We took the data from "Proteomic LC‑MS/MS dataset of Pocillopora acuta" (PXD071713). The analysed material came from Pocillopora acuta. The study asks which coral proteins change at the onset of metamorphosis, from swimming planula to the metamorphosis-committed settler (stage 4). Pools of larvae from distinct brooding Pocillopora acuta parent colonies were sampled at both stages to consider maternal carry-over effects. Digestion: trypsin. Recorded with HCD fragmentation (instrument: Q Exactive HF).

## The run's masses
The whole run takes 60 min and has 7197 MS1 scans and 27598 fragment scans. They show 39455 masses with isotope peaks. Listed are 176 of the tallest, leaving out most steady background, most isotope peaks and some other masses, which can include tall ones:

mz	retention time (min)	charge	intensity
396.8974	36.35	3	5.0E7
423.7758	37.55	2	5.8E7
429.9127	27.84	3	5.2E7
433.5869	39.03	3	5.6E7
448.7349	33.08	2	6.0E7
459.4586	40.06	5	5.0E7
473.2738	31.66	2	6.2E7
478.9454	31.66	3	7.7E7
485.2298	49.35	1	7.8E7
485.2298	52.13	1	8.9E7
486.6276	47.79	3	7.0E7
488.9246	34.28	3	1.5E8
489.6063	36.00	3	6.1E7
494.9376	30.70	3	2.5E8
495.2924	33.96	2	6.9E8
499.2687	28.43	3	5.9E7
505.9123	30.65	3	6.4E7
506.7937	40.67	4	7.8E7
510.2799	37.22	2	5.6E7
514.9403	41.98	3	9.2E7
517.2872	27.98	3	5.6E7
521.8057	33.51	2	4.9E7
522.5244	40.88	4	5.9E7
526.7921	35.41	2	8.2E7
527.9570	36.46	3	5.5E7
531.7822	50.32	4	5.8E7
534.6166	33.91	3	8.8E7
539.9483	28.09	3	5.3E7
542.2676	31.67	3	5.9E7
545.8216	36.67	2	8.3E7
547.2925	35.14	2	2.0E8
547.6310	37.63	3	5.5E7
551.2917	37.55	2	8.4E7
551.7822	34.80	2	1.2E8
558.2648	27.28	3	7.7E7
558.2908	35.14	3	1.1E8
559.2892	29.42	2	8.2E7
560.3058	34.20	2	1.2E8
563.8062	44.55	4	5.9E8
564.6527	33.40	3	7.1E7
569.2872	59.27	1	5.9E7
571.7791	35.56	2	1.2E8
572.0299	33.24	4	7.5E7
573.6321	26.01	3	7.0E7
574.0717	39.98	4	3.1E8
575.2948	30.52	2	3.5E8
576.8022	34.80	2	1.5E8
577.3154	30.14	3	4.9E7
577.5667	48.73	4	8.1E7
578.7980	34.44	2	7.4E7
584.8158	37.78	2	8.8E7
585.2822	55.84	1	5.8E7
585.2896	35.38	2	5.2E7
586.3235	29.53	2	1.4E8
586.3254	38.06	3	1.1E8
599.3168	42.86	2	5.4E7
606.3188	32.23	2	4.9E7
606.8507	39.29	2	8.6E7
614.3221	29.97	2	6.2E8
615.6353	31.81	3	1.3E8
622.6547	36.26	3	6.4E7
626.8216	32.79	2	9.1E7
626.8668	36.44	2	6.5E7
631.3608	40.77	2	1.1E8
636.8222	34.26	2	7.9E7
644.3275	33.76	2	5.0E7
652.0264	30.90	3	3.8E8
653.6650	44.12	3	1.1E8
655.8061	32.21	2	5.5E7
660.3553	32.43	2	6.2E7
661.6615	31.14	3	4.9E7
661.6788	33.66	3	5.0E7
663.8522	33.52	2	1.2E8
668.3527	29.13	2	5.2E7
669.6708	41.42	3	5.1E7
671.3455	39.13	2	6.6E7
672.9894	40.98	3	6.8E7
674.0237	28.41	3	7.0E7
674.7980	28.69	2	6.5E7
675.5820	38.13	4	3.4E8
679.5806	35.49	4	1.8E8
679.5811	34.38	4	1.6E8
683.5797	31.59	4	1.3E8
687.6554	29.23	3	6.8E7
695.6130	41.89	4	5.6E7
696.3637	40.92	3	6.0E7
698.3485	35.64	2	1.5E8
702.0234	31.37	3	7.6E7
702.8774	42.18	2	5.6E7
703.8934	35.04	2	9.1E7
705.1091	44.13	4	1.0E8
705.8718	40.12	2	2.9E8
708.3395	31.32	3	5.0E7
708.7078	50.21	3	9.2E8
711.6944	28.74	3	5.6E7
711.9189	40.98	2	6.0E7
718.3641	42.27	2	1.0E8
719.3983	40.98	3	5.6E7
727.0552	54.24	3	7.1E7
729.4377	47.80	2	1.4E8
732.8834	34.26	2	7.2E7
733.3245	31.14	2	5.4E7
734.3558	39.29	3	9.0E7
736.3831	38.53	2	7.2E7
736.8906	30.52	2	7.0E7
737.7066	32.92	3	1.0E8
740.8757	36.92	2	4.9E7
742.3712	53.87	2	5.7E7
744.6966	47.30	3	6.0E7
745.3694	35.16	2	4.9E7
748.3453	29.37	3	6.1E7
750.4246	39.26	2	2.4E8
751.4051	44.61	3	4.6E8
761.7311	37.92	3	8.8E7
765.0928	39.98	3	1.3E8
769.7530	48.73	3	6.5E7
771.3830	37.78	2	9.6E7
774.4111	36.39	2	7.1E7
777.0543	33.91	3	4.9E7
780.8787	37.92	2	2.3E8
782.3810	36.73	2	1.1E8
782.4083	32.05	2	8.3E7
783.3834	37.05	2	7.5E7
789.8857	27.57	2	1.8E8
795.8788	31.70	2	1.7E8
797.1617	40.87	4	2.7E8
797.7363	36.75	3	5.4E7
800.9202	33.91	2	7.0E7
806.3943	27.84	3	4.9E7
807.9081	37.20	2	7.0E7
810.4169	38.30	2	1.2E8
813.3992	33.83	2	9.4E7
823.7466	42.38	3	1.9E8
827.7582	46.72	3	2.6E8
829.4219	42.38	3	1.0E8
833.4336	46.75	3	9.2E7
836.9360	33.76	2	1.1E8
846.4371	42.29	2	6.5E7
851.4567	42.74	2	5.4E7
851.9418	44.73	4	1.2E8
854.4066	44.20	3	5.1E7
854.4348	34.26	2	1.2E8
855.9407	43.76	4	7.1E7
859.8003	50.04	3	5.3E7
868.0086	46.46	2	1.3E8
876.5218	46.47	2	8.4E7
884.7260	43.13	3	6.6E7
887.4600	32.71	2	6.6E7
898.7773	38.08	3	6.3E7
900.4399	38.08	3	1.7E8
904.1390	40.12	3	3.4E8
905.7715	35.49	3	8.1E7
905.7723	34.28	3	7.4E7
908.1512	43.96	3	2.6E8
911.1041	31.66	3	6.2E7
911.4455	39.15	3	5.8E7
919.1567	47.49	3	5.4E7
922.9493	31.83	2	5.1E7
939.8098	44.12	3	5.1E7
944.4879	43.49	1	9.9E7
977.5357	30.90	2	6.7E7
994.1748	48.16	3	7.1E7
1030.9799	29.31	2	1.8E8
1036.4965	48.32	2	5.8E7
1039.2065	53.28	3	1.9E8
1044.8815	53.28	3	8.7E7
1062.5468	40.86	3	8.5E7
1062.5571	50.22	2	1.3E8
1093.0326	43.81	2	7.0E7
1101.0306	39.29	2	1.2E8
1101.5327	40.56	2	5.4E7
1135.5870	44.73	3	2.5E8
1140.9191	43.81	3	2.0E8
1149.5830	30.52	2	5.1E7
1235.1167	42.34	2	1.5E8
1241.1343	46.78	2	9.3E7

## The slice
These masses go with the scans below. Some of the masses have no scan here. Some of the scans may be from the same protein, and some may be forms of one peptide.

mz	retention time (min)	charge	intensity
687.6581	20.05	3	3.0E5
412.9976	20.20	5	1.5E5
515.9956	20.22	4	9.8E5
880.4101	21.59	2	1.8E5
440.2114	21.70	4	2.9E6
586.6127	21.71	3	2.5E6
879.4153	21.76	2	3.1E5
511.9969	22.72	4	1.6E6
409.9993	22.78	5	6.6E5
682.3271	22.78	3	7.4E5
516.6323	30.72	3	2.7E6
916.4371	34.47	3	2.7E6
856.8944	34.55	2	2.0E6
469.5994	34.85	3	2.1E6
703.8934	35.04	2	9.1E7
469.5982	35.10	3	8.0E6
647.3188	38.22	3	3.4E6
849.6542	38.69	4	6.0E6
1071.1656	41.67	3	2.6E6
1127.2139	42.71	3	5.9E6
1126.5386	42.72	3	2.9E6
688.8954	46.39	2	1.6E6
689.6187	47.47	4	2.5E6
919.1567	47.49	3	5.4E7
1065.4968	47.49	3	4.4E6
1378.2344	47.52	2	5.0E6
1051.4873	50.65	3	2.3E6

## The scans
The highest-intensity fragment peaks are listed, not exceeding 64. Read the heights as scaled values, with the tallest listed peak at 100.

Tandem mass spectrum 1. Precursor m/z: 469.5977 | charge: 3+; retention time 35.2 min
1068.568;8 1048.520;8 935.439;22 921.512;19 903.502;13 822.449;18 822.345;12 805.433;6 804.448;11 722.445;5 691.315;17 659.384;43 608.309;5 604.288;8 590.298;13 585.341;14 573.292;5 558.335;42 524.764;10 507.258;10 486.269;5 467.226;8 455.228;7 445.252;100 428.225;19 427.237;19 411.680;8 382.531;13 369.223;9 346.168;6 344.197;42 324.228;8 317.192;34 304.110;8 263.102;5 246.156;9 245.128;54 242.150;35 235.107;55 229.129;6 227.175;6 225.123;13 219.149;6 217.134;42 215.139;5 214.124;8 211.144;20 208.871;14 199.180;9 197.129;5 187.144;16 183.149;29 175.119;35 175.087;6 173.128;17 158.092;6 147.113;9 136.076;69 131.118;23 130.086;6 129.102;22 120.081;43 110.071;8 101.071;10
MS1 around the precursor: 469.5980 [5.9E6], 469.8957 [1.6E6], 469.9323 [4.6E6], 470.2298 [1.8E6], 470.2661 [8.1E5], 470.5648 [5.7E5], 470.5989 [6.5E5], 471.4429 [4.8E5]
Peak annotations: imm(Q) at 101.071, imm(F) at 120.081, imm(Y) at 136.076, y1-NH3 at 158.092, y1 at 175.119, int. TI-CO at 187.144, int. TI-H2O at 197.129, int. TI at 215.139, int. PF-CO at 217.134, b2-NH3 at 225.123, y2-NH3 at 229.129, b2 at 242.150, int. PF at 245.128, y2 at 246.156, y3 at 317.192, int. PFV at 344.197, y4-NH3 at 428.225, y4 at 445.252, b4 at 486.269, int. PFVY at 507.258, y5 at 558.335, b5 at 585.341, int. PFVYT at 608.309, y6 at 659.384, y7 at 822.449, y8-H2O at 903.502, y8 at 921.512
Top hit: IQPFVYTIQAAR (0.99)
Source protein: Aminotransferase class V domain-containing protein (pdam_00012627, A0A3M6UCN8, Pocillopora damicornis)
Apparently also in the isolation window: DFPLLMSHYER [z=3] - b2 at 263.102, y3 at 467.226, y4 at 604.288, y5 at 691.315, y7 at 935.439, y8 at 1048.520

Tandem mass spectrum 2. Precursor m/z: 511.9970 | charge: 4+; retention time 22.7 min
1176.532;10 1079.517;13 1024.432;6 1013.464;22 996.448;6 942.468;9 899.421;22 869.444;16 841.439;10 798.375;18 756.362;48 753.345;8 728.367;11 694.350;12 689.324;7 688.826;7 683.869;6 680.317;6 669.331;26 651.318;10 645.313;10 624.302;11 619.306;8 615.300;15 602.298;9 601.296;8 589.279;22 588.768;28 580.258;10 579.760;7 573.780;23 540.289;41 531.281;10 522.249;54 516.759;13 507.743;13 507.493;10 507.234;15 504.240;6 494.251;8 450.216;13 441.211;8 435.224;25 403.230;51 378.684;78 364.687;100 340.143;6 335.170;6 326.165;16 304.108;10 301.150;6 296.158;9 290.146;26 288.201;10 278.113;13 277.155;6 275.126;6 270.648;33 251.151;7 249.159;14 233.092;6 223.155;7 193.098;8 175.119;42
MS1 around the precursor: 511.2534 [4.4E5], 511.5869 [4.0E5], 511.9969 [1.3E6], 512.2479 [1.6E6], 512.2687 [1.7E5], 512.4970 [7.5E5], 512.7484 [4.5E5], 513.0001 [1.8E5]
Peak annotations: y1 at 175.119, int. HI-CO at 223.155, int. IY-CO at 249.159, int. HI at 251.151, y4++ at 270.648, int. IY at 277.155, int. YN at 278.113, y2 at 290.146, b5-H2O++ at 301.150, y5-H2O++ at 326.165, y5++ at 335.170, b6++ at 378.684, y3 at 403.230, y7-H2O++ at 441.211, y7++ at 450.216, a4 at 494.251, b4-H2O at 504.240, y8++ at 507.234, p-H2O++++ at 507.493, p-NH3++++ at 507.743, b8++ at 516.759, b4 at 522.249, y4 at 540.289, b9++ at 573.780, y9-H2O++ at 579.760, y9-NH3++ at 580.258, y9++ at 588.768, b5-H2O at 601.296, b10-H2O++ at 615.300, b5 at 619.306, b10++ at 624.302, y10++ at 645.313, y5-H2O at 651.318, y5 at 669.331, b11-NH3++ at 680.317, b11++ at 688.826, b11++ M+1 at 689.324, a6 at 728.367, b12++ at 753.345, b6 at 756.362, y6 at 798.375, b7 at 869.444, y7 at 899.421, y8 at 1013.464, y9 at 1176.532
Top hit: MRFSPHIYNTEEHIDR (0.99)
Source protein: Aminotransferase class V domain-containing protein (pdam_00012627, A0A3M6UCN8, Pocillopora damicornis)

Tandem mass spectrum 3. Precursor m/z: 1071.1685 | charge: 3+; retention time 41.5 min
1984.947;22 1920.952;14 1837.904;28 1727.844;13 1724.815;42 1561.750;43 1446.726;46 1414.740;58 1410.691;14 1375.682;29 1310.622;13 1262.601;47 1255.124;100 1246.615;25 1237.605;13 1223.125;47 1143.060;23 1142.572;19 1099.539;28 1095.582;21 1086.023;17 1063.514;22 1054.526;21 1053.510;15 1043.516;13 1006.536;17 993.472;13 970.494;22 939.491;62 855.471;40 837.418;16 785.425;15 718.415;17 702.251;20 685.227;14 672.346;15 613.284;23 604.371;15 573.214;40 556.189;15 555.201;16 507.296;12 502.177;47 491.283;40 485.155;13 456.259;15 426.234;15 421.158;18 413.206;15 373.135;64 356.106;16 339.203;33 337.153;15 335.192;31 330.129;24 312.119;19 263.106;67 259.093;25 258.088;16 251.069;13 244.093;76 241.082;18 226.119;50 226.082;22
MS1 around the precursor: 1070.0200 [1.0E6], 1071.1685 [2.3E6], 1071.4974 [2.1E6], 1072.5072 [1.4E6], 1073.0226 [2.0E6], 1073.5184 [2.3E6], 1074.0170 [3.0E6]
Peak annotations: b2-H2O at 226.082, int. PQ at 226.119, int. EE-H2O at 241.082, b2 at 244.093, int. EE at 259.093, int. EEA-H2O at 312.119, int. EEA at 330.129, y3 at 335.192, int. PQL at 339.203, b3-NH3 at 356.106, b3 at 373.135, int. PQLS at 426.234, b4-NH3 at 485.155, y5 at 491.283, b4 at 502.177, b5-H2O at 555.201, b5-NH3 at 556.189, b5 at 573.214, y6 at 604.371, b6-NH3 at 685.227, b6 at 702.251, y7 at 718.415, y8 at 855.471, y9 at 970.494, y19++ at 1086.023, y10 at 1099.539, y20++ at 1142.572, y22-CH4SO++ at 1223.125, y22-NH3++ at 1246.615, y22++ at 1255.124, y11 at 1262.601, y23-H2O++ at 1310.622, y12 at 1375.682, y25-H2O++ at 1410.691, y13 at 1446.726, y14 at 1561.750, y15 at 1724.815, y16 at 1837.904, y17 at 1984.947
Top hit: NEEEAEPQLSVM(+15.99)LYDALYEDHNIGVSTK at M+1 (0.99)
Source protein: Aminotransferase class V domain-containing protein (pdam_00012627, A0A3M6UCN8, Pocillopora damicornis)

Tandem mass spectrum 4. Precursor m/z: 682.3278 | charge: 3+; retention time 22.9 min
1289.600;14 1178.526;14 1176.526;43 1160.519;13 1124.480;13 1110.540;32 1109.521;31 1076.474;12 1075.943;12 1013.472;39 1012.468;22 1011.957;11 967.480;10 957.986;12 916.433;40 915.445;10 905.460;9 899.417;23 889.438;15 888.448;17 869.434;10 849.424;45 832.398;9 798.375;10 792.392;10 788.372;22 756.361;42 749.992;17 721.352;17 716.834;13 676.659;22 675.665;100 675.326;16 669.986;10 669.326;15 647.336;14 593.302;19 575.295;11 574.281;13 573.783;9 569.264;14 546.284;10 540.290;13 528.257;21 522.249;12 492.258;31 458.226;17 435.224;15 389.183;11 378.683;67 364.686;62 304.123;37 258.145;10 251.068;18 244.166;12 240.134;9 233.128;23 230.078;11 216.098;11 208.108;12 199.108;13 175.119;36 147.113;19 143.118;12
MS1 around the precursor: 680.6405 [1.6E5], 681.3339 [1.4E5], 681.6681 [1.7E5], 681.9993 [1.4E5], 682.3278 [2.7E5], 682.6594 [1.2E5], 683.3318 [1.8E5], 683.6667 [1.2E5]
The same neutral mass as scan 2, in a different charge state and at about the same time. Recurring here: scan 2's b9++, y1, y4, y5, y6, y7, y8 and y9.
Peak annotations: y1 at 175.119, b6++ at 378.683, b3 at 435.224, b4 at 522.249, int. HIYN at 528.257, y4 at 540.290, b9++ at 573.783, y5 at 669.326, p-NH3+++ at 676.659, b6 at 756.361, y6 at 798.375, b7 at 869.434, y7 at 899.417, y8 at 1013.472, y9 at 1176.526, y10 at 1289.600
Top hit: MRFSPHIYNTEEHIDR (0.99)
Source protein: Aminotransferase class V domain-containing protein (pdam_00012627, A0A3M6UCN8, Pocillopora damicornis)

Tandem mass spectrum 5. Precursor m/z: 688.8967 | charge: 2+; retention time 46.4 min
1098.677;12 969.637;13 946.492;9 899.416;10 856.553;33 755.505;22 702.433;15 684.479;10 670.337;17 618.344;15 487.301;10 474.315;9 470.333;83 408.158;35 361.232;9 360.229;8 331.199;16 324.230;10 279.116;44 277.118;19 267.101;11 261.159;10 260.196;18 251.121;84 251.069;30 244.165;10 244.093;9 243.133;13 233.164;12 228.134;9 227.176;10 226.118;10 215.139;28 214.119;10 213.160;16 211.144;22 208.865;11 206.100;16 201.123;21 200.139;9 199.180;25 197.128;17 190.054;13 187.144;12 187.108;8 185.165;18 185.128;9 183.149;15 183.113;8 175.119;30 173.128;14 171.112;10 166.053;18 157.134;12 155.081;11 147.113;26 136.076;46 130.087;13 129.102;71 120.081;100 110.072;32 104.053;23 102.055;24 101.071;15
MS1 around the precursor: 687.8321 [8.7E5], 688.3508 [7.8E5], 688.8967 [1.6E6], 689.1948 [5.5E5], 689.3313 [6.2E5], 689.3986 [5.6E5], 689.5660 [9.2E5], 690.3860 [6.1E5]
Peak annotations: imm(E) at 102.055, imm(M) at 104.053, imm(F) at 120.081, y1-H2O at 129.102, y1-NH3 at 130.087, y1 at 147.113, a2 at 251.121, y2 at 260.196, b2 at 279.116, int. IPI at 324.230, b3 at 408.158, y4 at 470.333, y7 at 755.505, y8 at 856.553, y9 at 969.637, y10 at 1098.677
Top hit: MFELTATIPIIK (0.99)
Source protein: C2 domain-containing protein (pdam_00016054, A0A3M6UQ38, Pocillopora damicornis)

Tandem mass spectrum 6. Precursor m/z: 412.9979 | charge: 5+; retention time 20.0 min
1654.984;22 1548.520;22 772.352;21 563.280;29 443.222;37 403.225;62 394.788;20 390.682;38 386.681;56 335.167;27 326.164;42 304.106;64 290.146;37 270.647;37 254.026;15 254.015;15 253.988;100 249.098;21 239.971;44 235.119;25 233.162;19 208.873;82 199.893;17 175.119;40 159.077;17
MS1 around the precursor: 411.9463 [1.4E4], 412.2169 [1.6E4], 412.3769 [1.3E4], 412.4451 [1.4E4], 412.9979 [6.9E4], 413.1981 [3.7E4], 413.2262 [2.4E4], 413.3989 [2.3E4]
Relative to scan 4, the neutral mass is about 15.99 Da heavier. The peaks in common include that scan's y1. Moved by the same mass, divided by the ion's charge: that scan's b6 to 772.352, b6++ to 386.681.
Peak annotations: y1 at 175.119, int. PH at 235.119, y4++ at 270.647, y2 at 290.146, y5-H2O++ at 326.164, y5++ at 335.167, b6++ at 386.681, y6-H2O++ at 390.682, y3 at 403.225, b7++ at 443.222, b6 at 772.352
Top hit: M(+15.99)RFSPHIYNTEEHIDR (0.90)
Source protein: Aminotransferase class V domain-containing protein (pdam_00012627, A0A3M6UCN8, Pocillopora damicornis)

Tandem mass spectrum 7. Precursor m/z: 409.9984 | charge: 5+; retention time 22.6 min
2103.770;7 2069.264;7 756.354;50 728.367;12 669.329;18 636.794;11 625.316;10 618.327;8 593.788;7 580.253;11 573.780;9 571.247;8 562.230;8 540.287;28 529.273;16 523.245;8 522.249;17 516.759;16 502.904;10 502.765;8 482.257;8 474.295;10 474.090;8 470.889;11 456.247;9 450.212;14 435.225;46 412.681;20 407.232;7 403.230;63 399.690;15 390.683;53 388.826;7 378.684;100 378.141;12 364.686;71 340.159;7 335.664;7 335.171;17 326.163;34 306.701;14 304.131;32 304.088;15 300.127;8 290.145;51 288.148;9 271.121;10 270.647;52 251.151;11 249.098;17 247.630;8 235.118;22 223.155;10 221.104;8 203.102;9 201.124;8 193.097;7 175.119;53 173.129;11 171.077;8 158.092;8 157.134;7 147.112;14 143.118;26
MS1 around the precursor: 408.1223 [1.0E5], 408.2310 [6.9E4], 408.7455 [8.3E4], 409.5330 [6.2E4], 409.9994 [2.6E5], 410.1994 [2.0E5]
Peak annotations: y1-NH3 at 158.092, y1 at 175.119, int. HI-CO at 223.155, int. PH at 235.118, int. HI at 251.151, y4++ at 270.647, b2-NH3 at 271.121, b2 at 288.148, y2 at 290.145, y5-H2O++ at 326.163, y5++ at 335.171, b6++ at 378.684, y6-H2O++ at 390.683, y6++ at 399.690, y3 at 403.230, y7++ at 450.212, b8++ at 516.759, b4 at 522.249, y4 at 540.287, b9++ at 573.780, y9-NH3++ at 580.253, y10-NH3++ at 636.794, y5 at 669.329, a6 at 728.367, b6 at 756.354
Top hit: MRFSPHIYNTEEHIDR at M+1 (0.98)
Source protein: Aminotransferase class V domain-containing protein (pdam_00012627, A0A3M6UCN8, Pocillopora damicornis)

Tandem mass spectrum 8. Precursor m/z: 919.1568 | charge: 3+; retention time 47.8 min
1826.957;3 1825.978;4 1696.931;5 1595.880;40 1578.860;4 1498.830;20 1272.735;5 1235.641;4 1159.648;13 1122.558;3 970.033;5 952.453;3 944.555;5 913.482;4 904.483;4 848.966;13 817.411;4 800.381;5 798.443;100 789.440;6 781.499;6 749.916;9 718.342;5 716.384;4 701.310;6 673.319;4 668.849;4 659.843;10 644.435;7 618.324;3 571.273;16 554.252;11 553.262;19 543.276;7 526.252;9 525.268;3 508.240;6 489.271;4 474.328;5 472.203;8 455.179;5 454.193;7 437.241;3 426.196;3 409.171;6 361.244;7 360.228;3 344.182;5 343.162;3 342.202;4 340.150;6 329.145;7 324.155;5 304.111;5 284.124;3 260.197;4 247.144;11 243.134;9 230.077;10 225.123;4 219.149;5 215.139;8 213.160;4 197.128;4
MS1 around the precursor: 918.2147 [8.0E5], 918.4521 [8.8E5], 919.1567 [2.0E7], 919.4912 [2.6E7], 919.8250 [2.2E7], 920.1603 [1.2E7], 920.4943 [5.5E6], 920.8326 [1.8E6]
Peak annotations: int. VI at 213.160, a2 at 215.139, int. VF-CO at 219.149, b2-H2O at 225.123, int. DN at 230.077, b2 at 243.134, int. VF at 247.144, y2 at 260.197, int. PPE at 324.155, int. DNV at 329.145, b3-H2O at 340.150, int. VIE at 342.202, int. LDN at 343.162, int. IET at 344.182, int. FVI at 360.228, y3 at 361.244, int. PPEL at 437.241, b4-H2O at 454.193, b4-NH3 at 455.179, b4 at 472.203, y4 at 474.328, int. FVIE at 489.271, a5 at 543.276, b5-H2O at 553.262, b5-NH3 at 554.252, b5 at 571.273, y6 at 644.435, b6-NH3 at 701.310, b6 at 718.342, y13++ at 749.916, y7 at 781.499, y14-H2O++ at 789.440, y14++ at 798.443, b7-NH3 at 800.381, b7 at 817.411, y15++ at 848.966, y16-H2O++ at 904.483, y16++ at 913.482, y8 at 944.555, y17++ at 970.033, y10 at 1159.648, y11 at 1272.735, y13 at 1498.830, y14-NH3 at 1578.860, y14 at 1595.880, y15 at 1696.931, y16 at 1825.978
Top hit: ELDNVFVIETPPELSQYHGILTIK (0.99)
Source protein: Aminotransferase class V domain-containing protein (pdam_00012627, A0A3M6UCN8, Pocillopora damicornis)

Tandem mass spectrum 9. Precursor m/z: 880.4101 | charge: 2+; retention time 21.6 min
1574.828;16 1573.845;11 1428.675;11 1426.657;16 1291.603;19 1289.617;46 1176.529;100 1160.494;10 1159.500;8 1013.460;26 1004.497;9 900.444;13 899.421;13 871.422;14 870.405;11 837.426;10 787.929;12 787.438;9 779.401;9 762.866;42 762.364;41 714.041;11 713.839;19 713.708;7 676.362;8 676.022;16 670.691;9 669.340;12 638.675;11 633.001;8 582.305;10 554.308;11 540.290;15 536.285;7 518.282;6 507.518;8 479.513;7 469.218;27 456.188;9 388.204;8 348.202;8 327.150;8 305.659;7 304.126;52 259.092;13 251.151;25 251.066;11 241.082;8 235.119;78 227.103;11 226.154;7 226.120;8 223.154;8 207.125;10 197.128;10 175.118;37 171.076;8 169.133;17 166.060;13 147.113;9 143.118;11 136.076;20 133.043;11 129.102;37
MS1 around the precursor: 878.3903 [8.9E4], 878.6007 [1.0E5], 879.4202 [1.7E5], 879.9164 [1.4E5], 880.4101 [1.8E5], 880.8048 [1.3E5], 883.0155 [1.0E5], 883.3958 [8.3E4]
Peak annotations: imm(Y) at 136.076, y1 at 175.118, int. PHI at 348.202, b4 at 469.218, y4 at 540.290, a5 at 554.308, b5 at 582.305, y5 at 669.340, y11++ at 713.839, y12++ at 762.364, y12++ M+1 at 762.866, p-H2O++ at 870.405, y7 at 899.421, y8 at 1013.460, y9-NH3 at 1159.500, y9-NH3 M+1 at 1160.494, y9 at 1176.529, y10 at 1289.617, y11 at 1426.657
Top hit: FSPHIYNTEEHIDR at M+2 (0.90)
Source protein: Aminotransferase class V domain-containing protein (pdam_00012627, A0A3M6UCN8, Pocillopora damicornis)

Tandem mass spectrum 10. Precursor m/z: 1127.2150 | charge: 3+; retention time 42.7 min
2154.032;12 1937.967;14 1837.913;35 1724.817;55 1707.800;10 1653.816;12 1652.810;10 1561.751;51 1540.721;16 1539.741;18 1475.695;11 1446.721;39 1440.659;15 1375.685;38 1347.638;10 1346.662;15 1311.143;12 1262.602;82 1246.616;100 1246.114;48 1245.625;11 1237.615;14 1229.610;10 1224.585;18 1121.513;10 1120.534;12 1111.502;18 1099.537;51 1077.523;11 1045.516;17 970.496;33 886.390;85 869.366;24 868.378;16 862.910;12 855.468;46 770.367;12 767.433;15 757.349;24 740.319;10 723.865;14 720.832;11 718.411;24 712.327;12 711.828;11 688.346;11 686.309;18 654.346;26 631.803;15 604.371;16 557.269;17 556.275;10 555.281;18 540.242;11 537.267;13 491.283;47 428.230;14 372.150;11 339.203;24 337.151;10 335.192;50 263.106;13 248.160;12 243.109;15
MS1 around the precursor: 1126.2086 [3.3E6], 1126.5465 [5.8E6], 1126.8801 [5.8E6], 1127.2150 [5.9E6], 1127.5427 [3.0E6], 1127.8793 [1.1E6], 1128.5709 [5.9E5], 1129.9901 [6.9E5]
Peak annotations: y2 at 248.160, y3 at 335.192, int. PQL at 339.203, y5 at 491.283, b5-H2O at 540.242, y6 at 604.371, y11++ at 631.803, y12++ at 688.346, y7 at 718.411, y13++ at 723.865, b7-H2O at 740.319, y8 at 855.468, y15++ at 862.910, b8-H2O at 869.366, y9 at 970.496, y10 at 1099.537, y11 at 1262.602, y12 at 1375.685, y13 at 1446.721, y27++ at 1540.721, y14 at 1561.751, y15-NH3 at 1707.800, y15 at 1724.817, y16 at 1837.913
Top hit: GKNEEEAEPQLSVMLYDALYEDHNIGVSTK (0.90)
Source protein: Aminotransferase class V domain-containing protein (pdam_00012627, A0A3M6UCN8, Pocillopora damicornis)

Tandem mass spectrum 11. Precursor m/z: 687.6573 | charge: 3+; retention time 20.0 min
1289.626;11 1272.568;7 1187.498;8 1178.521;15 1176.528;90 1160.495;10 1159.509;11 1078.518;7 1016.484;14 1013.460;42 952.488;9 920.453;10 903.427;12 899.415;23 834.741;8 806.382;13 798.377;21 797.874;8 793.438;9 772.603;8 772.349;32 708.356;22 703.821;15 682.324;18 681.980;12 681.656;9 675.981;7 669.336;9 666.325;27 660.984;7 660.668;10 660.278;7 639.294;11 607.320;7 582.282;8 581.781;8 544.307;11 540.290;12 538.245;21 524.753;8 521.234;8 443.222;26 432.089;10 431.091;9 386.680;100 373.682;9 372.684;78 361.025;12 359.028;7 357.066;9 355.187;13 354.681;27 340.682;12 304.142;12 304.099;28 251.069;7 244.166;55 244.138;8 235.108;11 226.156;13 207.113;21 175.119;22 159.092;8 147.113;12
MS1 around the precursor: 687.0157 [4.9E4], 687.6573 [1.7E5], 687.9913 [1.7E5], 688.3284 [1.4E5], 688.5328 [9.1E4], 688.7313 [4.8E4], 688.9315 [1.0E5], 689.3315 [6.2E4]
The same neutral mass as scan 6, at another charge and at about the same time. The peaks in common include that scan's b6, b6++, b7++ and y1.
Peak annotations: y1 at 175.119, int. FS-CO at 207.113, int. FS at 235.108, b2 at 304.142, b6++ at 386.680, b7++ at 443.222, b8++ at 524.753, b4 at 538.245, y4 at 540.290, b9++ at 581.781, b9++ M+1 at 582.282, p-CH4SO+++ at 666.325, y5 at 669.336, p-H2O+++ at 681.656, p-NH3+++ at 681.980, b6-CH4SO at 708.356, b6 at 772.349, y6 at 798.377, y7 at 899.415, y8 at 1013.460, y9-NH3 at 1159.509, y9 at 1176.528, y10-NH3 at 1272.568, y10 at 1289.626
Top hit: M(+15.99)RFSPHIYNTEEHIDR (0.99)
Source protein: Aminotransferase class V domain-containing protein (pdam_00012627, A0A3M6UCN8, Pocillopora damicornis)

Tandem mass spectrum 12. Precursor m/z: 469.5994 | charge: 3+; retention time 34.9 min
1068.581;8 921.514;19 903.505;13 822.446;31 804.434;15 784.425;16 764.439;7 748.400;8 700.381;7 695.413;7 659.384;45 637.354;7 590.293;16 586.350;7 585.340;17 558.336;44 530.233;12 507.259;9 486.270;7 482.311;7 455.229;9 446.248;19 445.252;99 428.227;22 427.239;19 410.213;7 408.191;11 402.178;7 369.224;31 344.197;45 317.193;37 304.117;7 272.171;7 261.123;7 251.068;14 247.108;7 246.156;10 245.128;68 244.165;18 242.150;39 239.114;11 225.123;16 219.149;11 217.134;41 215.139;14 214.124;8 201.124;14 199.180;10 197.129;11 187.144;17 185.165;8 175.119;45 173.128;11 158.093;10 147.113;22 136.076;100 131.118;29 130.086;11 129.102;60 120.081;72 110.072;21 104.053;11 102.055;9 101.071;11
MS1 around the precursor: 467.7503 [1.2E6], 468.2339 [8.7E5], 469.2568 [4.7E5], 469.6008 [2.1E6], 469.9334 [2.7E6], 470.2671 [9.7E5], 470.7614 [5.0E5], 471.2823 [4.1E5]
The same precursor as scan 1 and at about the same time. The peaks in common include that scan's y1, y2, y3, y4, y5, y6, y7 and y8.
Peak annotations: imm(Q) at 101.071, imm(F) at 120.081, imm(Y) at 136.076, y1-NH3 at 158.093, y1 at 175.119, int. TI-CO at 187.144, int. TI-H2O at 197.129, int. TI at 215.139, int. PF-CO at 217.134, b2-NH3 at 225.123, b2 at 242.150, int. PF at 245.128, y2 at 246.156, y3 at 317.193, int. PFV at 344.197, y4-H2O at 427.239, y4-NH3 at 428.227, y4 at 445.252, b4 at 486.270, int. PFVY at 507.259, y5 at 558.336, b5 at 585.340, y6 at 659.384, b6 at 748.400, y7-H2O at 804.434, y7 at 822.446, y8-H2O at 903.505, y8 at 921.514, y9 at 1068.581
Top hit: IQPFVYTIQAAR (0.99)
Source protein: Aminotransferase class V domain-containing protein (pdam_00012627, A0A3M6UCN8, Pocillopora damicornis)

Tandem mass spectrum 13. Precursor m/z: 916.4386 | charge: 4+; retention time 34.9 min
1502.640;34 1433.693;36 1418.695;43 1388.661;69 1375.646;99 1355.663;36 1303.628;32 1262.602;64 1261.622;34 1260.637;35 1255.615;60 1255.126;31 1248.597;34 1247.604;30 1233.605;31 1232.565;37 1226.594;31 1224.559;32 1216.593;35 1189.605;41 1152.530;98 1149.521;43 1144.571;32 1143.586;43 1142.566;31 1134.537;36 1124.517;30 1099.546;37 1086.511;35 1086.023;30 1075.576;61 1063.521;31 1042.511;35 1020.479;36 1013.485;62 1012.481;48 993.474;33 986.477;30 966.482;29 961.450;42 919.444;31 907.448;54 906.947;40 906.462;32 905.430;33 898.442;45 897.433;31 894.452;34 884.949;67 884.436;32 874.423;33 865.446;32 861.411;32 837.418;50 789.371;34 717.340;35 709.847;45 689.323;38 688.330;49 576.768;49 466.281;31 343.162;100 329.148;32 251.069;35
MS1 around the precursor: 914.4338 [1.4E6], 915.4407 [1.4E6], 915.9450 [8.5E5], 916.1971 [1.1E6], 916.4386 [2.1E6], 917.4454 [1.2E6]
Peak annotations: b10++ at 576.768, b12++ at 689.323, y16++ at 919.444, y18++ at 1042.511, y19++ at 1086.023, y10 at 1099.546, y20++ at 1142.566, b10 at 1152.530, b11-NH3 at 1232.565, y22++ at 1255.126, y11 at 1262.602
Top hit: HKGKNEEEAEPQLSVM(+15.99)LYDALYEDHNIGVSTK at M+2 (0.60); or other (0.40)
Source protein: Aminotransferase class V domain-containing protein (pdam_00012627, A0A3M6UCN8, Pocillopora damicornis), if the peptide is right

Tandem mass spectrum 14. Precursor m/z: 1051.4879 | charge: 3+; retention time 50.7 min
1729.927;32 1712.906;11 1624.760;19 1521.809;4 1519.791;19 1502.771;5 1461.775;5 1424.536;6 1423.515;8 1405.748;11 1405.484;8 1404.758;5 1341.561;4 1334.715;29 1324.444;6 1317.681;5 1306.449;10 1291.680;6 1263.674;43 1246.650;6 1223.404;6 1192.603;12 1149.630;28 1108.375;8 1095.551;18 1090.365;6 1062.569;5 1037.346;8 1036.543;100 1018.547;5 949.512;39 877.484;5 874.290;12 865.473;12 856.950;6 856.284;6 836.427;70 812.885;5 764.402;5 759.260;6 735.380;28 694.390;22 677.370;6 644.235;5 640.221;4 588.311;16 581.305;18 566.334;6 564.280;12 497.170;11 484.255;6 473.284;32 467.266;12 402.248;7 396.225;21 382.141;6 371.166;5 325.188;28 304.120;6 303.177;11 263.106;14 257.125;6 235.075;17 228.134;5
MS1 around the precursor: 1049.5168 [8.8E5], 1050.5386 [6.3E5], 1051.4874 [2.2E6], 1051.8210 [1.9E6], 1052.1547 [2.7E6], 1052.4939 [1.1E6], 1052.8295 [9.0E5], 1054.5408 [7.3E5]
Peak annotations: int. IN at 228.134, b2 at 235.075, int. NAA at 257.125, y2 at 303.177, int. PIN at 325.188, int. NAAN at 371.166, b3 at 382.141, int. PINA at 396.225, y3 at 402.248, y4 at 473.284, b4 at 497.170, int. PINAAN at 581.305, y5 at 588.311, b5 at 644.235, y6 at 735.380, b6 at 759.260, y7 at 836.427, b7-H2O at 856.284, y16-NH3++ at 856.950, y16++ at 865.473, b7 at 874.290, y8 at 949.512, y9-H2O at 1018.547, y9 at 1036.543, b8 at 1037.346, y10 at 1149.630, b10 at 1223.404, y11-NH3 at 1246.650, y11 at 1263.674, b11-H2O at 1306.449, y12-NH3 at 1317.681, y12 at 1334.715, y13 at 1405.748, b12 at 1423.515, y14-NH3 at 1502.771, y14 at 1519.791, y16-NH3 at 1712.906, y16 at 1729.927
Top hit: SM(+15.99)FDFDDYADTVPINAANLSITFDAVQR (0.99)
Source protein: Aminotransferase class V domain-containing protein (pdam_00012627, A0A3M6UCN8, Pocillopora damicornis)

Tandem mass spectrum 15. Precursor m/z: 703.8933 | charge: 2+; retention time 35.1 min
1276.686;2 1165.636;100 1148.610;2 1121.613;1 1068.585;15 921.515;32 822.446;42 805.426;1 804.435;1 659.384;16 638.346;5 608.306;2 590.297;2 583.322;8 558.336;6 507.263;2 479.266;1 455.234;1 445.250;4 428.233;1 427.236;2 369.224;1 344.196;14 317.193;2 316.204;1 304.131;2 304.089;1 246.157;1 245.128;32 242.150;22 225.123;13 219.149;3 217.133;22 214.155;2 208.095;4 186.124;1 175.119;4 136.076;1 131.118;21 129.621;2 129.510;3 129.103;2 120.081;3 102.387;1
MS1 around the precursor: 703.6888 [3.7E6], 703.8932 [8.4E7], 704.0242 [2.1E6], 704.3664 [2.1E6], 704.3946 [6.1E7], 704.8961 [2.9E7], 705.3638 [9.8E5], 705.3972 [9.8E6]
The same neutral mass as scan 1, in a different charge state and at about the same time. The peaks in common include scan 1's y1, y2, y3, y4, y5, y6, y7 and y8.
Peak annotations: imm(F) at 120.081, imm(Y) at 136.076, y1 at 175.119, a2 at 214.155, int. PF-CO at 217.133, b2-NH3 at 225.123, b2 at 242.150, int. PF at 245.128, y2 at 246.157, y3 at 317.193, int. PFV at 344.196, y4 at 445.250, int. PFVY at 507.263, y5 at 558.336, y10++ at 583.322, int. PFVYT at 608.306, y11-H2O++ at 638.346, y6 at 659.384, y7-H2O at 804.435, y7-NH3 at 805.426, y7 at 822.446, y8 at 921.515, y9 at 1068.585, y10-NH3 at 1148.610, y10 at 1165.636
Top hit: IQPFVYTIQAAR (0.99)
Source protein: Aminotransferase class V domain-containing protein (pdam_00012627, A0A3M6UCN8, Pocillopora damicornis)

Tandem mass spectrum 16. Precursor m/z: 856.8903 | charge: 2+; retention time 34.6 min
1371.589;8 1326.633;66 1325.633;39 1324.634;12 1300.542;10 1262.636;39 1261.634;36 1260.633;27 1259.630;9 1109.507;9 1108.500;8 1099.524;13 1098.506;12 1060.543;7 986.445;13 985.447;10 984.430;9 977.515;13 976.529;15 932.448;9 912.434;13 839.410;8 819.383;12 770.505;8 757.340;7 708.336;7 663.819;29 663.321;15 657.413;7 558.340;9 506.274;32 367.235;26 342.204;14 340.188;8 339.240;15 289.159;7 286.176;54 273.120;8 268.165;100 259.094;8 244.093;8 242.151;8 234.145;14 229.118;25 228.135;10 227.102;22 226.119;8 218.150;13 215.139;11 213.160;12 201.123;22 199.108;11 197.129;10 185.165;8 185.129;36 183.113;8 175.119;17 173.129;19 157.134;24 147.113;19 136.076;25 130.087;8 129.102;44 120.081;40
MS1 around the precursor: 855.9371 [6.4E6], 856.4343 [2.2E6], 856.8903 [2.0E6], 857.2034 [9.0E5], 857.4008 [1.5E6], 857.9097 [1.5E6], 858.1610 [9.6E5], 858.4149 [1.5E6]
Peak annotations: imm(F) at 120.081, imm(Y) at 136.076, y1 at 175.119, a2 at 201.123, b2 at 229.118, b3 at 342.204, y4 at 506.274, y6 at 708.336, y8 at 912.434, y10 at 1098.506, y12 at 1300.542, y13 at 1371.589
Top hit: DLLASDADGFSDPYAR (0.99)
Source protein: C2 domain-containing protein (pdam_00016054, A0A3M6UQ38, Pocillopora damicornis)

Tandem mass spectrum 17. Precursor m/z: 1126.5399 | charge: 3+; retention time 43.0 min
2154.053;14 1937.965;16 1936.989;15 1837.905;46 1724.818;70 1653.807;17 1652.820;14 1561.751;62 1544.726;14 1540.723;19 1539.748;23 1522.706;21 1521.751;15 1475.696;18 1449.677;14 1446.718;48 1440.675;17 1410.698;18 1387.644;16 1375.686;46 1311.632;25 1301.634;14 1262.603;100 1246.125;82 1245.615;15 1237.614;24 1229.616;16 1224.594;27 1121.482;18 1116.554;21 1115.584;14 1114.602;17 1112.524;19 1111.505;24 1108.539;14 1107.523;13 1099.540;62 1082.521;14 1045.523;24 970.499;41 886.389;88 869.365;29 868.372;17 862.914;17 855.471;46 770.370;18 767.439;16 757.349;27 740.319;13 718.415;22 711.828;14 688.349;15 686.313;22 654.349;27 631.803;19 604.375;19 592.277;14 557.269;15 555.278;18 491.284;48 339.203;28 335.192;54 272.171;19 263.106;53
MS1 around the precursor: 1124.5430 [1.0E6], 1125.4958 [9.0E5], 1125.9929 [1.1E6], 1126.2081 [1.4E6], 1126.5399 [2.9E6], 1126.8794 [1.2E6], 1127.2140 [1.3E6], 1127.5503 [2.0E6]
Peak annotations: a3 at 272.171, y3 at 335.192, int. PQL at 339.203, y5 at 491.284, y6 at 604.375, y11++ at 631.803, y12++ at 688.349, y7 at 718.415, b7-H2O at 740.319, y8 at 855.471, y15++ at 862.914, b8-H2O at 869.365, y9 at 970.499, y10-NH3 at 1082.521, y10 at 1099.540, y29+++ at 1107.523, y22-NH3++ at 1237.614, y22++ at 1246.125, y11 at 1262.603, y23-H2O++ at 1301.634, y12 at 1375.686, y25++ at 1410.698, y13 at 1446.718, b14-H2O at 1522.706, b14 at 1540.723, y14-NH3 at 1544.726, y14 at 1561.751, b15 at 1653.807, y15 at 1724.818, y16 at 1837.905
Top hit: GKNEEEAEPQLS(-18.01)VM(+15.99)LYDALYEDHNIGVSTK (0.25); or GKNEEE(-18.01)AEPQLSVM(+15.99)LYDALYEDHNIGVSTK (0.20); or GKNE(-18.01)EEAEPQLSVM(+15.99)LYDALYEDHNIGVSTK (0.15); or GKNEE(-18.01)EAEPQLSVM(+15.99)LYDALYEDHNIGVSTK (0.15); or other (0.25)
Localization is not certain.
Source protein: Aminotransferase class V domain-containing protein (pdam_00012627, A0A3M6UCN8, Pocillopora damicornis), if the peptide is right

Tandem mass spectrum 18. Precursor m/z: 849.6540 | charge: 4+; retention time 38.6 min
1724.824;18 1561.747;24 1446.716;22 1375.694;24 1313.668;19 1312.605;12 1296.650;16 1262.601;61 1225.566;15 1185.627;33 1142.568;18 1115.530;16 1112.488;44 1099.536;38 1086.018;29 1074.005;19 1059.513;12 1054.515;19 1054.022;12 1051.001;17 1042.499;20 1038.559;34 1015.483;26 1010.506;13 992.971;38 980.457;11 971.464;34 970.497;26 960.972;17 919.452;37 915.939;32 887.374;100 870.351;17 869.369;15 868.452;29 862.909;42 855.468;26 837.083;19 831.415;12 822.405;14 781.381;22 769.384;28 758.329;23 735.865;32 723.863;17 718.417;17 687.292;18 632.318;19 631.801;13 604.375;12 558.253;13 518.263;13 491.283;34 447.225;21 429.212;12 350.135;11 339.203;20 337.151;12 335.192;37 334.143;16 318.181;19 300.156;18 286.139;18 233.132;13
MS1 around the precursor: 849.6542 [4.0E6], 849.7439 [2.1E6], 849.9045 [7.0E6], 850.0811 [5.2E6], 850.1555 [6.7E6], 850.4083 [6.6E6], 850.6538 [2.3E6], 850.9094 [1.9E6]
Against scan 10, this peptide measures about 15.96 Da heavier. Recurring here: scan 10's y11, y11++, y12, y13, y13++, y14, y15 and y15++.
Peak annotations: int. DAL at 300.156, int. SVM(+15.99) at 334.143, y3 at 335.192, int. PQL at 339.203, int. YDA at 350.135, b4 at 429.212, int. LSVM(+15.99) at 447.225, y5 at 491.283, b5 at 558.253, y6 at 604.375, y11++ at 631.801, b6 at 687.292, y7 at 718.417, y13++ at 723.863, b7 at 758.329, y14++ at 781.381, y22+++ at 837.083, y8 at 855.468, y15++ at 862.909, b8-H2O at 869.369, b8-NH3 at 870.351, b8 at 887.374, y16++ at 919.452, y17-CH4SO++ at 960.972, y9 at 970.497, y17++ at 992.971, y18-CH4SO++ at 1010.506, y18++ at 1042.499, y19-CH4SO++ at 1054.022, y19-CH4SO++ M+1 at 1054.515, y19++ at 1086.018, y10 at 1099.536, b10 at 1112.488, y20++ at 1142.568, b11 at 1225.566, y11 at 1262.601, b12 at 1312.605, y12 at 1375.694, y13 at 1446.716, y14 at 1561.747, y15 at 1724.824
Top hit: GKNEEEAEPQLSVM(+15.99)LYDALYEDHNIGVSTK (0.99)
Source protein: Aminotransferase class V domain-containing protein (pdam_00012627, A0A3M6UCN8, Pocillopora damicornis)

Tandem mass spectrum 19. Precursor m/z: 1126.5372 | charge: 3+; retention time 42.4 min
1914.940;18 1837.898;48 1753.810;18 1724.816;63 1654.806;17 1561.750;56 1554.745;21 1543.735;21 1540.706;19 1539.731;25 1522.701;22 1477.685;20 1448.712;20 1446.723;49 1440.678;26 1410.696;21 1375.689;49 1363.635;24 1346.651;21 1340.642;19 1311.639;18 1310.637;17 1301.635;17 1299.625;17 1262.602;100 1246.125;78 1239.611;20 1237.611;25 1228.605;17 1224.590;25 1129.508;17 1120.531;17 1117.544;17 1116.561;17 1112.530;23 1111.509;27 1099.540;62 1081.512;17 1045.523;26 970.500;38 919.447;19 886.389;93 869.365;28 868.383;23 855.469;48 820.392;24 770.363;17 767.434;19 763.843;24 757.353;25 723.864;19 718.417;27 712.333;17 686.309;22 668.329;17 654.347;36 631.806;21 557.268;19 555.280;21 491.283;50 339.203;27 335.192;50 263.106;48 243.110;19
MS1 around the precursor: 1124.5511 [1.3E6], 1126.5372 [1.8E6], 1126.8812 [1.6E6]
Compared with scan 18, this peptide measures about 18.00 Da lighter. The peaks in common include that scan's y11, y11++, y12, y13, y13++, y14, y15 and y16++.
Peak annotations: y3 at 335.192, int. PQL at 339.203, y5 at 491.283, y11++ at 631.806, y7 at 718.417, y13++ at 723.864, y8 at 855.469, b8-H2O at 869.365, y16++ at 919.447, y9 at 970.500, y10 at 1099.540, p-H2O+++ at 1120.531, y22-NH3++ at 1237.611, y22++ at 1246.125, y11 at 1262.602, y23-H2O++ at 1301.635, y23++ at 1310.637, y12 at 1375.689, y13 at 1446.723, b14-H2O at 1522.701, y27++ at 1539.731, b14 at 1540.706, y14-H2O at 1543.735, y14 at 1561.750, y15 at 1724.816, y16 at 1837.898
Top hit: GKNEEEAEPQLS(-18.01)VM(+15.99)LYDALYEDHNIGVSTK (0.65); or GKNEEEAE(-18.01)PQLSVM(+15.99)LYDALYEDHNIGVSTK (0.10); or GKNEEEAEP(+15.99)QLS(-18.01)VMLYDALYEDHNIGVSTK (0.05); or other (0.20)
Localization is not certain.
Source protein: Aminotransferase class V domain-containing protein (pdam_00012627, A0A3M6UCN8, Pocillopora damicornis), if the peptide is right

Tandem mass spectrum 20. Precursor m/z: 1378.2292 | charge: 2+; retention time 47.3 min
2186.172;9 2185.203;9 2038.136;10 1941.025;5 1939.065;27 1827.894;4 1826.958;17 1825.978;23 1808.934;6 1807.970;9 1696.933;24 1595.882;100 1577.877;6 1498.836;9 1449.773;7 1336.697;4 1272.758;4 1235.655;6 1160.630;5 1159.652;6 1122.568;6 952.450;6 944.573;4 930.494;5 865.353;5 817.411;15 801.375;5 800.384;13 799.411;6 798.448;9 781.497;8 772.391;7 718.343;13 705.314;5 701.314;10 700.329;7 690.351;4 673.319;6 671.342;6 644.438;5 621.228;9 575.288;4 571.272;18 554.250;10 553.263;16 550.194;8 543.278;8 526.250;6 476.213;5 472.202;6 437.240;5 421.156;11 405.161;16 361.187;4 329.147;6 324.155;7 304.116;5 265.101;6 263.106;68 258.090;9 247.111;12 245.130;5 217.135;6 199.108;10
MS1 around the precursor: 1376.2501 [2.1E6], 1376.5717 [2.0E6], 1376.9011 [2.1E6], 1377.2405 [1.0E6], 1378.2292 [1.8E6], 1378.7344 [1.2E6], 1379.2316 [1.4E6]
Same neutral mass as scan 8, at another charge. Shared peaks include scan 8's y6, y7, y10, y13, y14, y14++, y15 and y16.
Peak annotations: int. TP at 199.108, int. PPE at 324.155, int. DNV at 329.147, int. NVF at 361.187, int. PPEL at 437.240, b4 at 472.202, int. DNVF at 476.213, a5 at 543.278, b5-H2O at 553.263, b5-NH3 at 554.250, b5 at 571.272, y6 at 644.438, a6 at 690.351, b6-H2O at 700.329, b6-NH3 at 701.314, b6 at 718.343, y7 at 781.497, y14++ at 798.448, b7-H2O at 799.411, b7-NH3 at 800.384, b7 at 817.411, b8 at 930.494, y10 at 1159.652, b12-H2O at 1336.697, y13 at 1498.836, y14-H2O at 1577.877, y14 at 1595.882, y15 at 1696.933, y16-H2O at 1807.970, y16-NH3 at 1808.934, y16 at 1825.978, y17 at 1939.065, y18 at 2038.136, y19 at 2185.203
Top hit: ELDNVFVIETPPELSQYHGILTIK (0.99)
Source protein: Aminotransferase class V domain-containing protein (pdam_00012627, A0A3M6UCN8, Pocillopora damicornis)

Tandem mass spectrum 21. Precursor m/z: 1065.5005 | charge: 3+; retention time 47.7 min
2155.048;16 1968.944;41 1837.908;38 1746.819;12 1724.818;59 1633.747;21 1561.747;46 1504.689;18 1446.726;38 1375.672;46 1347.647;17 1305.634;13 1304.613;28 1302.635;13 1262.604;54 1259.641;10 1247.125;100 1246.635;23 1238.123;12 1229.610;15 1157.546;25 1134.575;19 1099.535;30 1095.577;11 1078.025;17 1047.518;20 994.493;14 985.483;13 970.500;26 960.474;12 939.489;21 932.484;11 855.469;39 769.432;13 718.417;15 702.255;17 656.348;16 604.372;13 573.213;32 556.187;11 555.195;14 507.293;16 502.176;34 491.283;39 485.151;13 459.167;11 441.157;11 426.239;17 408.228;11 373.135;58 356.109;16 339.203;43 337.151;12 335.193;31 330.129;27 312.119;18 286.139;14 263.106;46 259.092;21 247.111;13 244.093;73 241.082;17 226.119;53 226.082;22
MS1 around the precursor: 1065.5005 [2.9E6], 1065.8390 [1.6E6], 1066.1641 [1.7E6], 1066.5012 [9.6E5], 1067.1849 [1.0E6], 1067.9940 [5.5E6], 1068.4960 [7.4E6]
Relative to scan 10, this peptide measures about 185.14 Da lighter. Recurring here: that scan's y9, y10, y11, y12, y13, y14, y15 and y16.
Peak annotations: b2-H2O at 226.082, int. PQ at 226.119, int. EE-H2O at 241.082, b2 at 244.093, int. EE at 259.092, int. EEA-H2O at 312.119, int. EEA at 330.129, y3 at 335.193, int. PQL at 339.203, b3-NH3 at 356.109, b3 at 373.135, int. PQLS at 426.239, b4-NH3 at 485.151, y5 at 491.283, b4 at 502.176, b5-NH3 at 556.187, b5 at 573.213, y6 at 604.372, int. PQLSVM at 656.348, b6 at 702.255, y7 at 718.417, y8 at 855.469, y9 at 970.500, y19++ at 1078.025, y10 at 1099.535, y20++ at 1134.575, y22-H2O++ at 1238.123, y22++ at 1247.125, y11 at 1262.604, y23-H2O++ at 1302.635, y12 at 1375.672, y13 at 1446.726, y14 at 1561.747, b14 at 1633.747, y15 at 1724.818, y16 at 1837.908, y17 at 1968.944, y19 at 2155.048
Top hit: NEEEAEPQLSVMLYDALYEDHNIGVSTK (0.99)
Source protein: Aminotransferase class V domain-containing protein (pdam_00012627, A0A3M6UCN8, Pocillopora damicornis)

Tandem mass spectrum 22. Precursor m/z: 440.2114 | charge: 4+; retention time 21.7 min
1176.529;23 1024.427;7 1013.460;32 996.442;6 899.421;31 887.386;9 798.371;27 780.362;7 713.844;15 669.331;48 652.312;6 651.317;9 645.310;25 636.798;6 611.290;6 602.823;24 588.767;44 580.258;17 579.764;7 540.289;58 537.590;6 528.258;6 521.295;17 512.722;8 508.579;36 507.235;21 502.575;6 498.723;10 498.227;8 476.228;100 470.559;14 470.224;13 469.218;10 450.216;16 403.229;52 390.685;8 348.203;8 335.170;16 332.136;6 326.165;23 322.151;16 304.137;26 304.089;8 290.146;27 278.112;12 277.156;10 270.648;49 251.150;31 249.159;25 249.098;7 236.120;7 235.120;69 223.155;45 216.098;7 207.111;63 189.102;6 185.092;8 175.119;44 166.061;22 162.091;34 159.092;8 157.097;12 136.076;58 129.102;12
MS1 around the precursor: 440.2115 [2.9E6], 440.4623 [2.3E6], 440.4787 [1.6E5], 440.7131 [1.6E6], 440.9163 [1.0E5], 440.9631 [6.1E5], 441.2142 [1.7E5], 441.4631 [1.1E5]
Against scan 2, the neutral mass is about 287.14 Da lighter. Recurring here: scan 2's y6, y7, y7++, y8, y8++, y9, y9++ and y10++. Shifted by that mass: scan 2's b6 to 469.218 (b4 here).
Peak annotations: imm(Y) at 136.076, int. SP-CO at 157.097, y1 at 175.119, int. SP at 185.092, a2 at 207.111, int. NT at 216.098, int. HI-CO at 223.155, int. PH at 235.120, int. IY-CO at 249.159, int. HI at 251.150, y4++ at 270.648, int. IY at 277.156, int. YN at 278.112, y2 at 290.146, int. SPH at 322.151, y5-H2O++ at 326.165, y5++ at 335.170, int. PHI at 348.203, y6-H2O++ at 390.685, y3 at 403.229, y7++ at 450.216, b4 at 469.218, y11+++ at 476.228, y8-H2O++ at 498.227, y8-NH3++ at 498.723, y8++ at 507.235, y12+++ at 508.579, int. HIYN at 528.258, y13+++ at 537.590, y4 at 540.289, y9-H2O++ at 579.764, y9-NH3++ at 580.258, y9++ at 588.767, y10-NH3++ at 636.798, y10++ at 645.310, y5-H2O at 651.317, y5 at 669.331, y11++ at 713.844, y6-H2O at 780.362, y6 at 798.371, y7 at 899.421, y8-NH3 at 996.442, y8 at 1013.460, y9 at 1176.529
Top hit: FSPHIYNTEEHIDR (0.99)
Source protein: Aminotransferase class V domain-containing protein (pdam_00012627, A0A3M6UCN8, Pocillopora damicornis)

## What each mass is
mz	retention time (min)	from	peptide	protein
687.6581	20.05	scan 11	M(+15.99)RFSPHIYNTEEHIDR	Aminotransferase class V domain-containing protein (A0A3M6UCN8)
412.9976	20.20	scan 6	M(+15.99)RFSPHIYNTEEHIDR	Aminotransferase class V domain-containing protein (A0A3M6UCN8)
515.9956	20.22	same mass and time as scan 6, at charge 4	M(+15.99)RFSPHIYNTEEHIDR	Aminotransferase class V domain-containing protein (A0A3M6UCN8)
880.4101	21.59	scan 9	FSPHIYNTEEHIDR at M+2	Aminotransferase class V domain-containing protein (A0A3M6UCN8)
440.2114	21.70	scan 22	FSPHIYNTEEHIDR	Aminotransferase class V domain-containing protein (A0A3M6UCN8)
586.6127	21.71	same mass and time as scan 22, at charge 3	FSPHIYNTEEHIDR	Aminotransferase class V domain-containing protein (A0A3M6UCN8)
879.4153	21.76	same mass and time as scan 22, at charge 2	FSPHIYNTEEHIDR	Aminotransferase class V domain-containing protein (A0A3M6UCN8)
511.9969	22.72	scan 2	MRFSPHIYNTEEHIDR	Aminotransferase class V domain-containing protein (A0A3M6UCN8)
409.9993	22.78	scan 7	MRFSPHIYNTEEHIDR at M+1	Aminotransferase class V domain-containing protein (A0A3M6UCN8)
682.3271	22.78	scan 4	MRFSPHIYNTEEHIDR	Aminotransferase class V domain-containing protein (A0A3M6UCN8)
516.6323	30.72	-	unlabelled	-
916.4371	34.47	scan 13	HKGKNEEEAEPQLSVM(+15.99)LYDALYEDHNIGVSTK at M+2 (uncertain)	Aminotransferase class V domain-containing protein (A0A3M6UCN8), if the peptide is right
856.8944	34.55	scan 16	DLLASDADGFSDPYAR	C2 domain-containing protein (A0A3M6UQ38)
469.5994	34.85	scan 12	IQPFVYTIQAAR	Aminotransferase class V domain-containing protein (A0A3M6UCN8)
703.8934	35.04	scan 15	IQPFVYTIQAAR	Aminotransferase class V domain-containing protein (A0A3M6UCN8)
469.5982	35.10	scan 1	IQPFVYTIQAAR	Aminotransferase class V domain-containing protein (A0A3M6UCN8)
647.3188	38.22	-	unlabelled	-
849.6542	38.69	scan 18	GKNEEEAEPQLSVM(+15.99)LYDALYEDHNIGVSTK	Aminotransferase class V domain-containing protein (A0A3M6UCN8)
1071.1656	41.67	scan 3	NEEEAEPQLSVM(+15.99)LYDALYEDHNIGVSTK at M+1	Aminotransferase class V domain-containing protein (A0A3M6UCN8)
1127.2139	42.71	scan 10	GKNEEEAEPQLSVMLYDALYEDHNIGVSTK	Aminotransferase class V domain-containing protein (A0A3M6UCN8)
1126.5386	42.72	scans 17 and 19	GKNEEEAEPQLS(-18.01)VM(+15.99)LYDALYEDHNIGVSTK (uncertain)	Aminotransferase class V domain-containing protein (A0A3M6UCN8), if the peptide is right
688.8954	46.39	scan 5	MFELTATIPIIK	C2 domain-containing protein (A0A3M6UQ38)
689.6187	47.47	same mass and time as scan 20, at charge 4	ELDNVFVIETPPELSQYHGILTIK	Aminotransferase class V domain-containing protein (A0A3M6UCN8)
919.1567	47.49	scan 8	ELDNVFVIETPPELSQYHGILTIK	Aminotransferase class V domain-containing protein (A0A3M6UCN8)
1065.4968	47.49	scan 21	NEEEAEPQLSVMLYDALYEDHNIGVSTK	Aminotransferase class V domain-containing protein (A0A3M6UCN8)
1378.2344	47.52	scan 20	ELDNVFVIETPPELSQYHGILTIK	Aminotransferase class V domain-containing protein (A0A3M6UCN8)
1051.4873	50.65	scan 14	SM(+15.99)FDFDDYADTVPINAANLSITFDAVQR	Aminotransferase class V domain-containing protein (A0A3M6UCN8)

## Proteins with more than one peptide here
- Scans 1, 2, 3, 4, 6, 7, 8, 9, 10, 11, 12, 14, 15, 18, 20, 21 and 22: 7 peptides of Aminotransferase class V domain-containing protein (pdam_00012627, A0A3M6UCN8, Pocillopora damicornis). These scans cover residues 61-88, 107-118, 233-256, 273-302 and 307-322 of its 337 residues. Scans 13, 17 and 19 may belong here too.
- Scans 5 and 16: 2 peptides of C2 domain-containing protein (pdam_00016054, A0A3M6UQ38, Pocillopora damicornis). These scans cover residues 1171-1186 and 1620-1631 of its 3558 residues.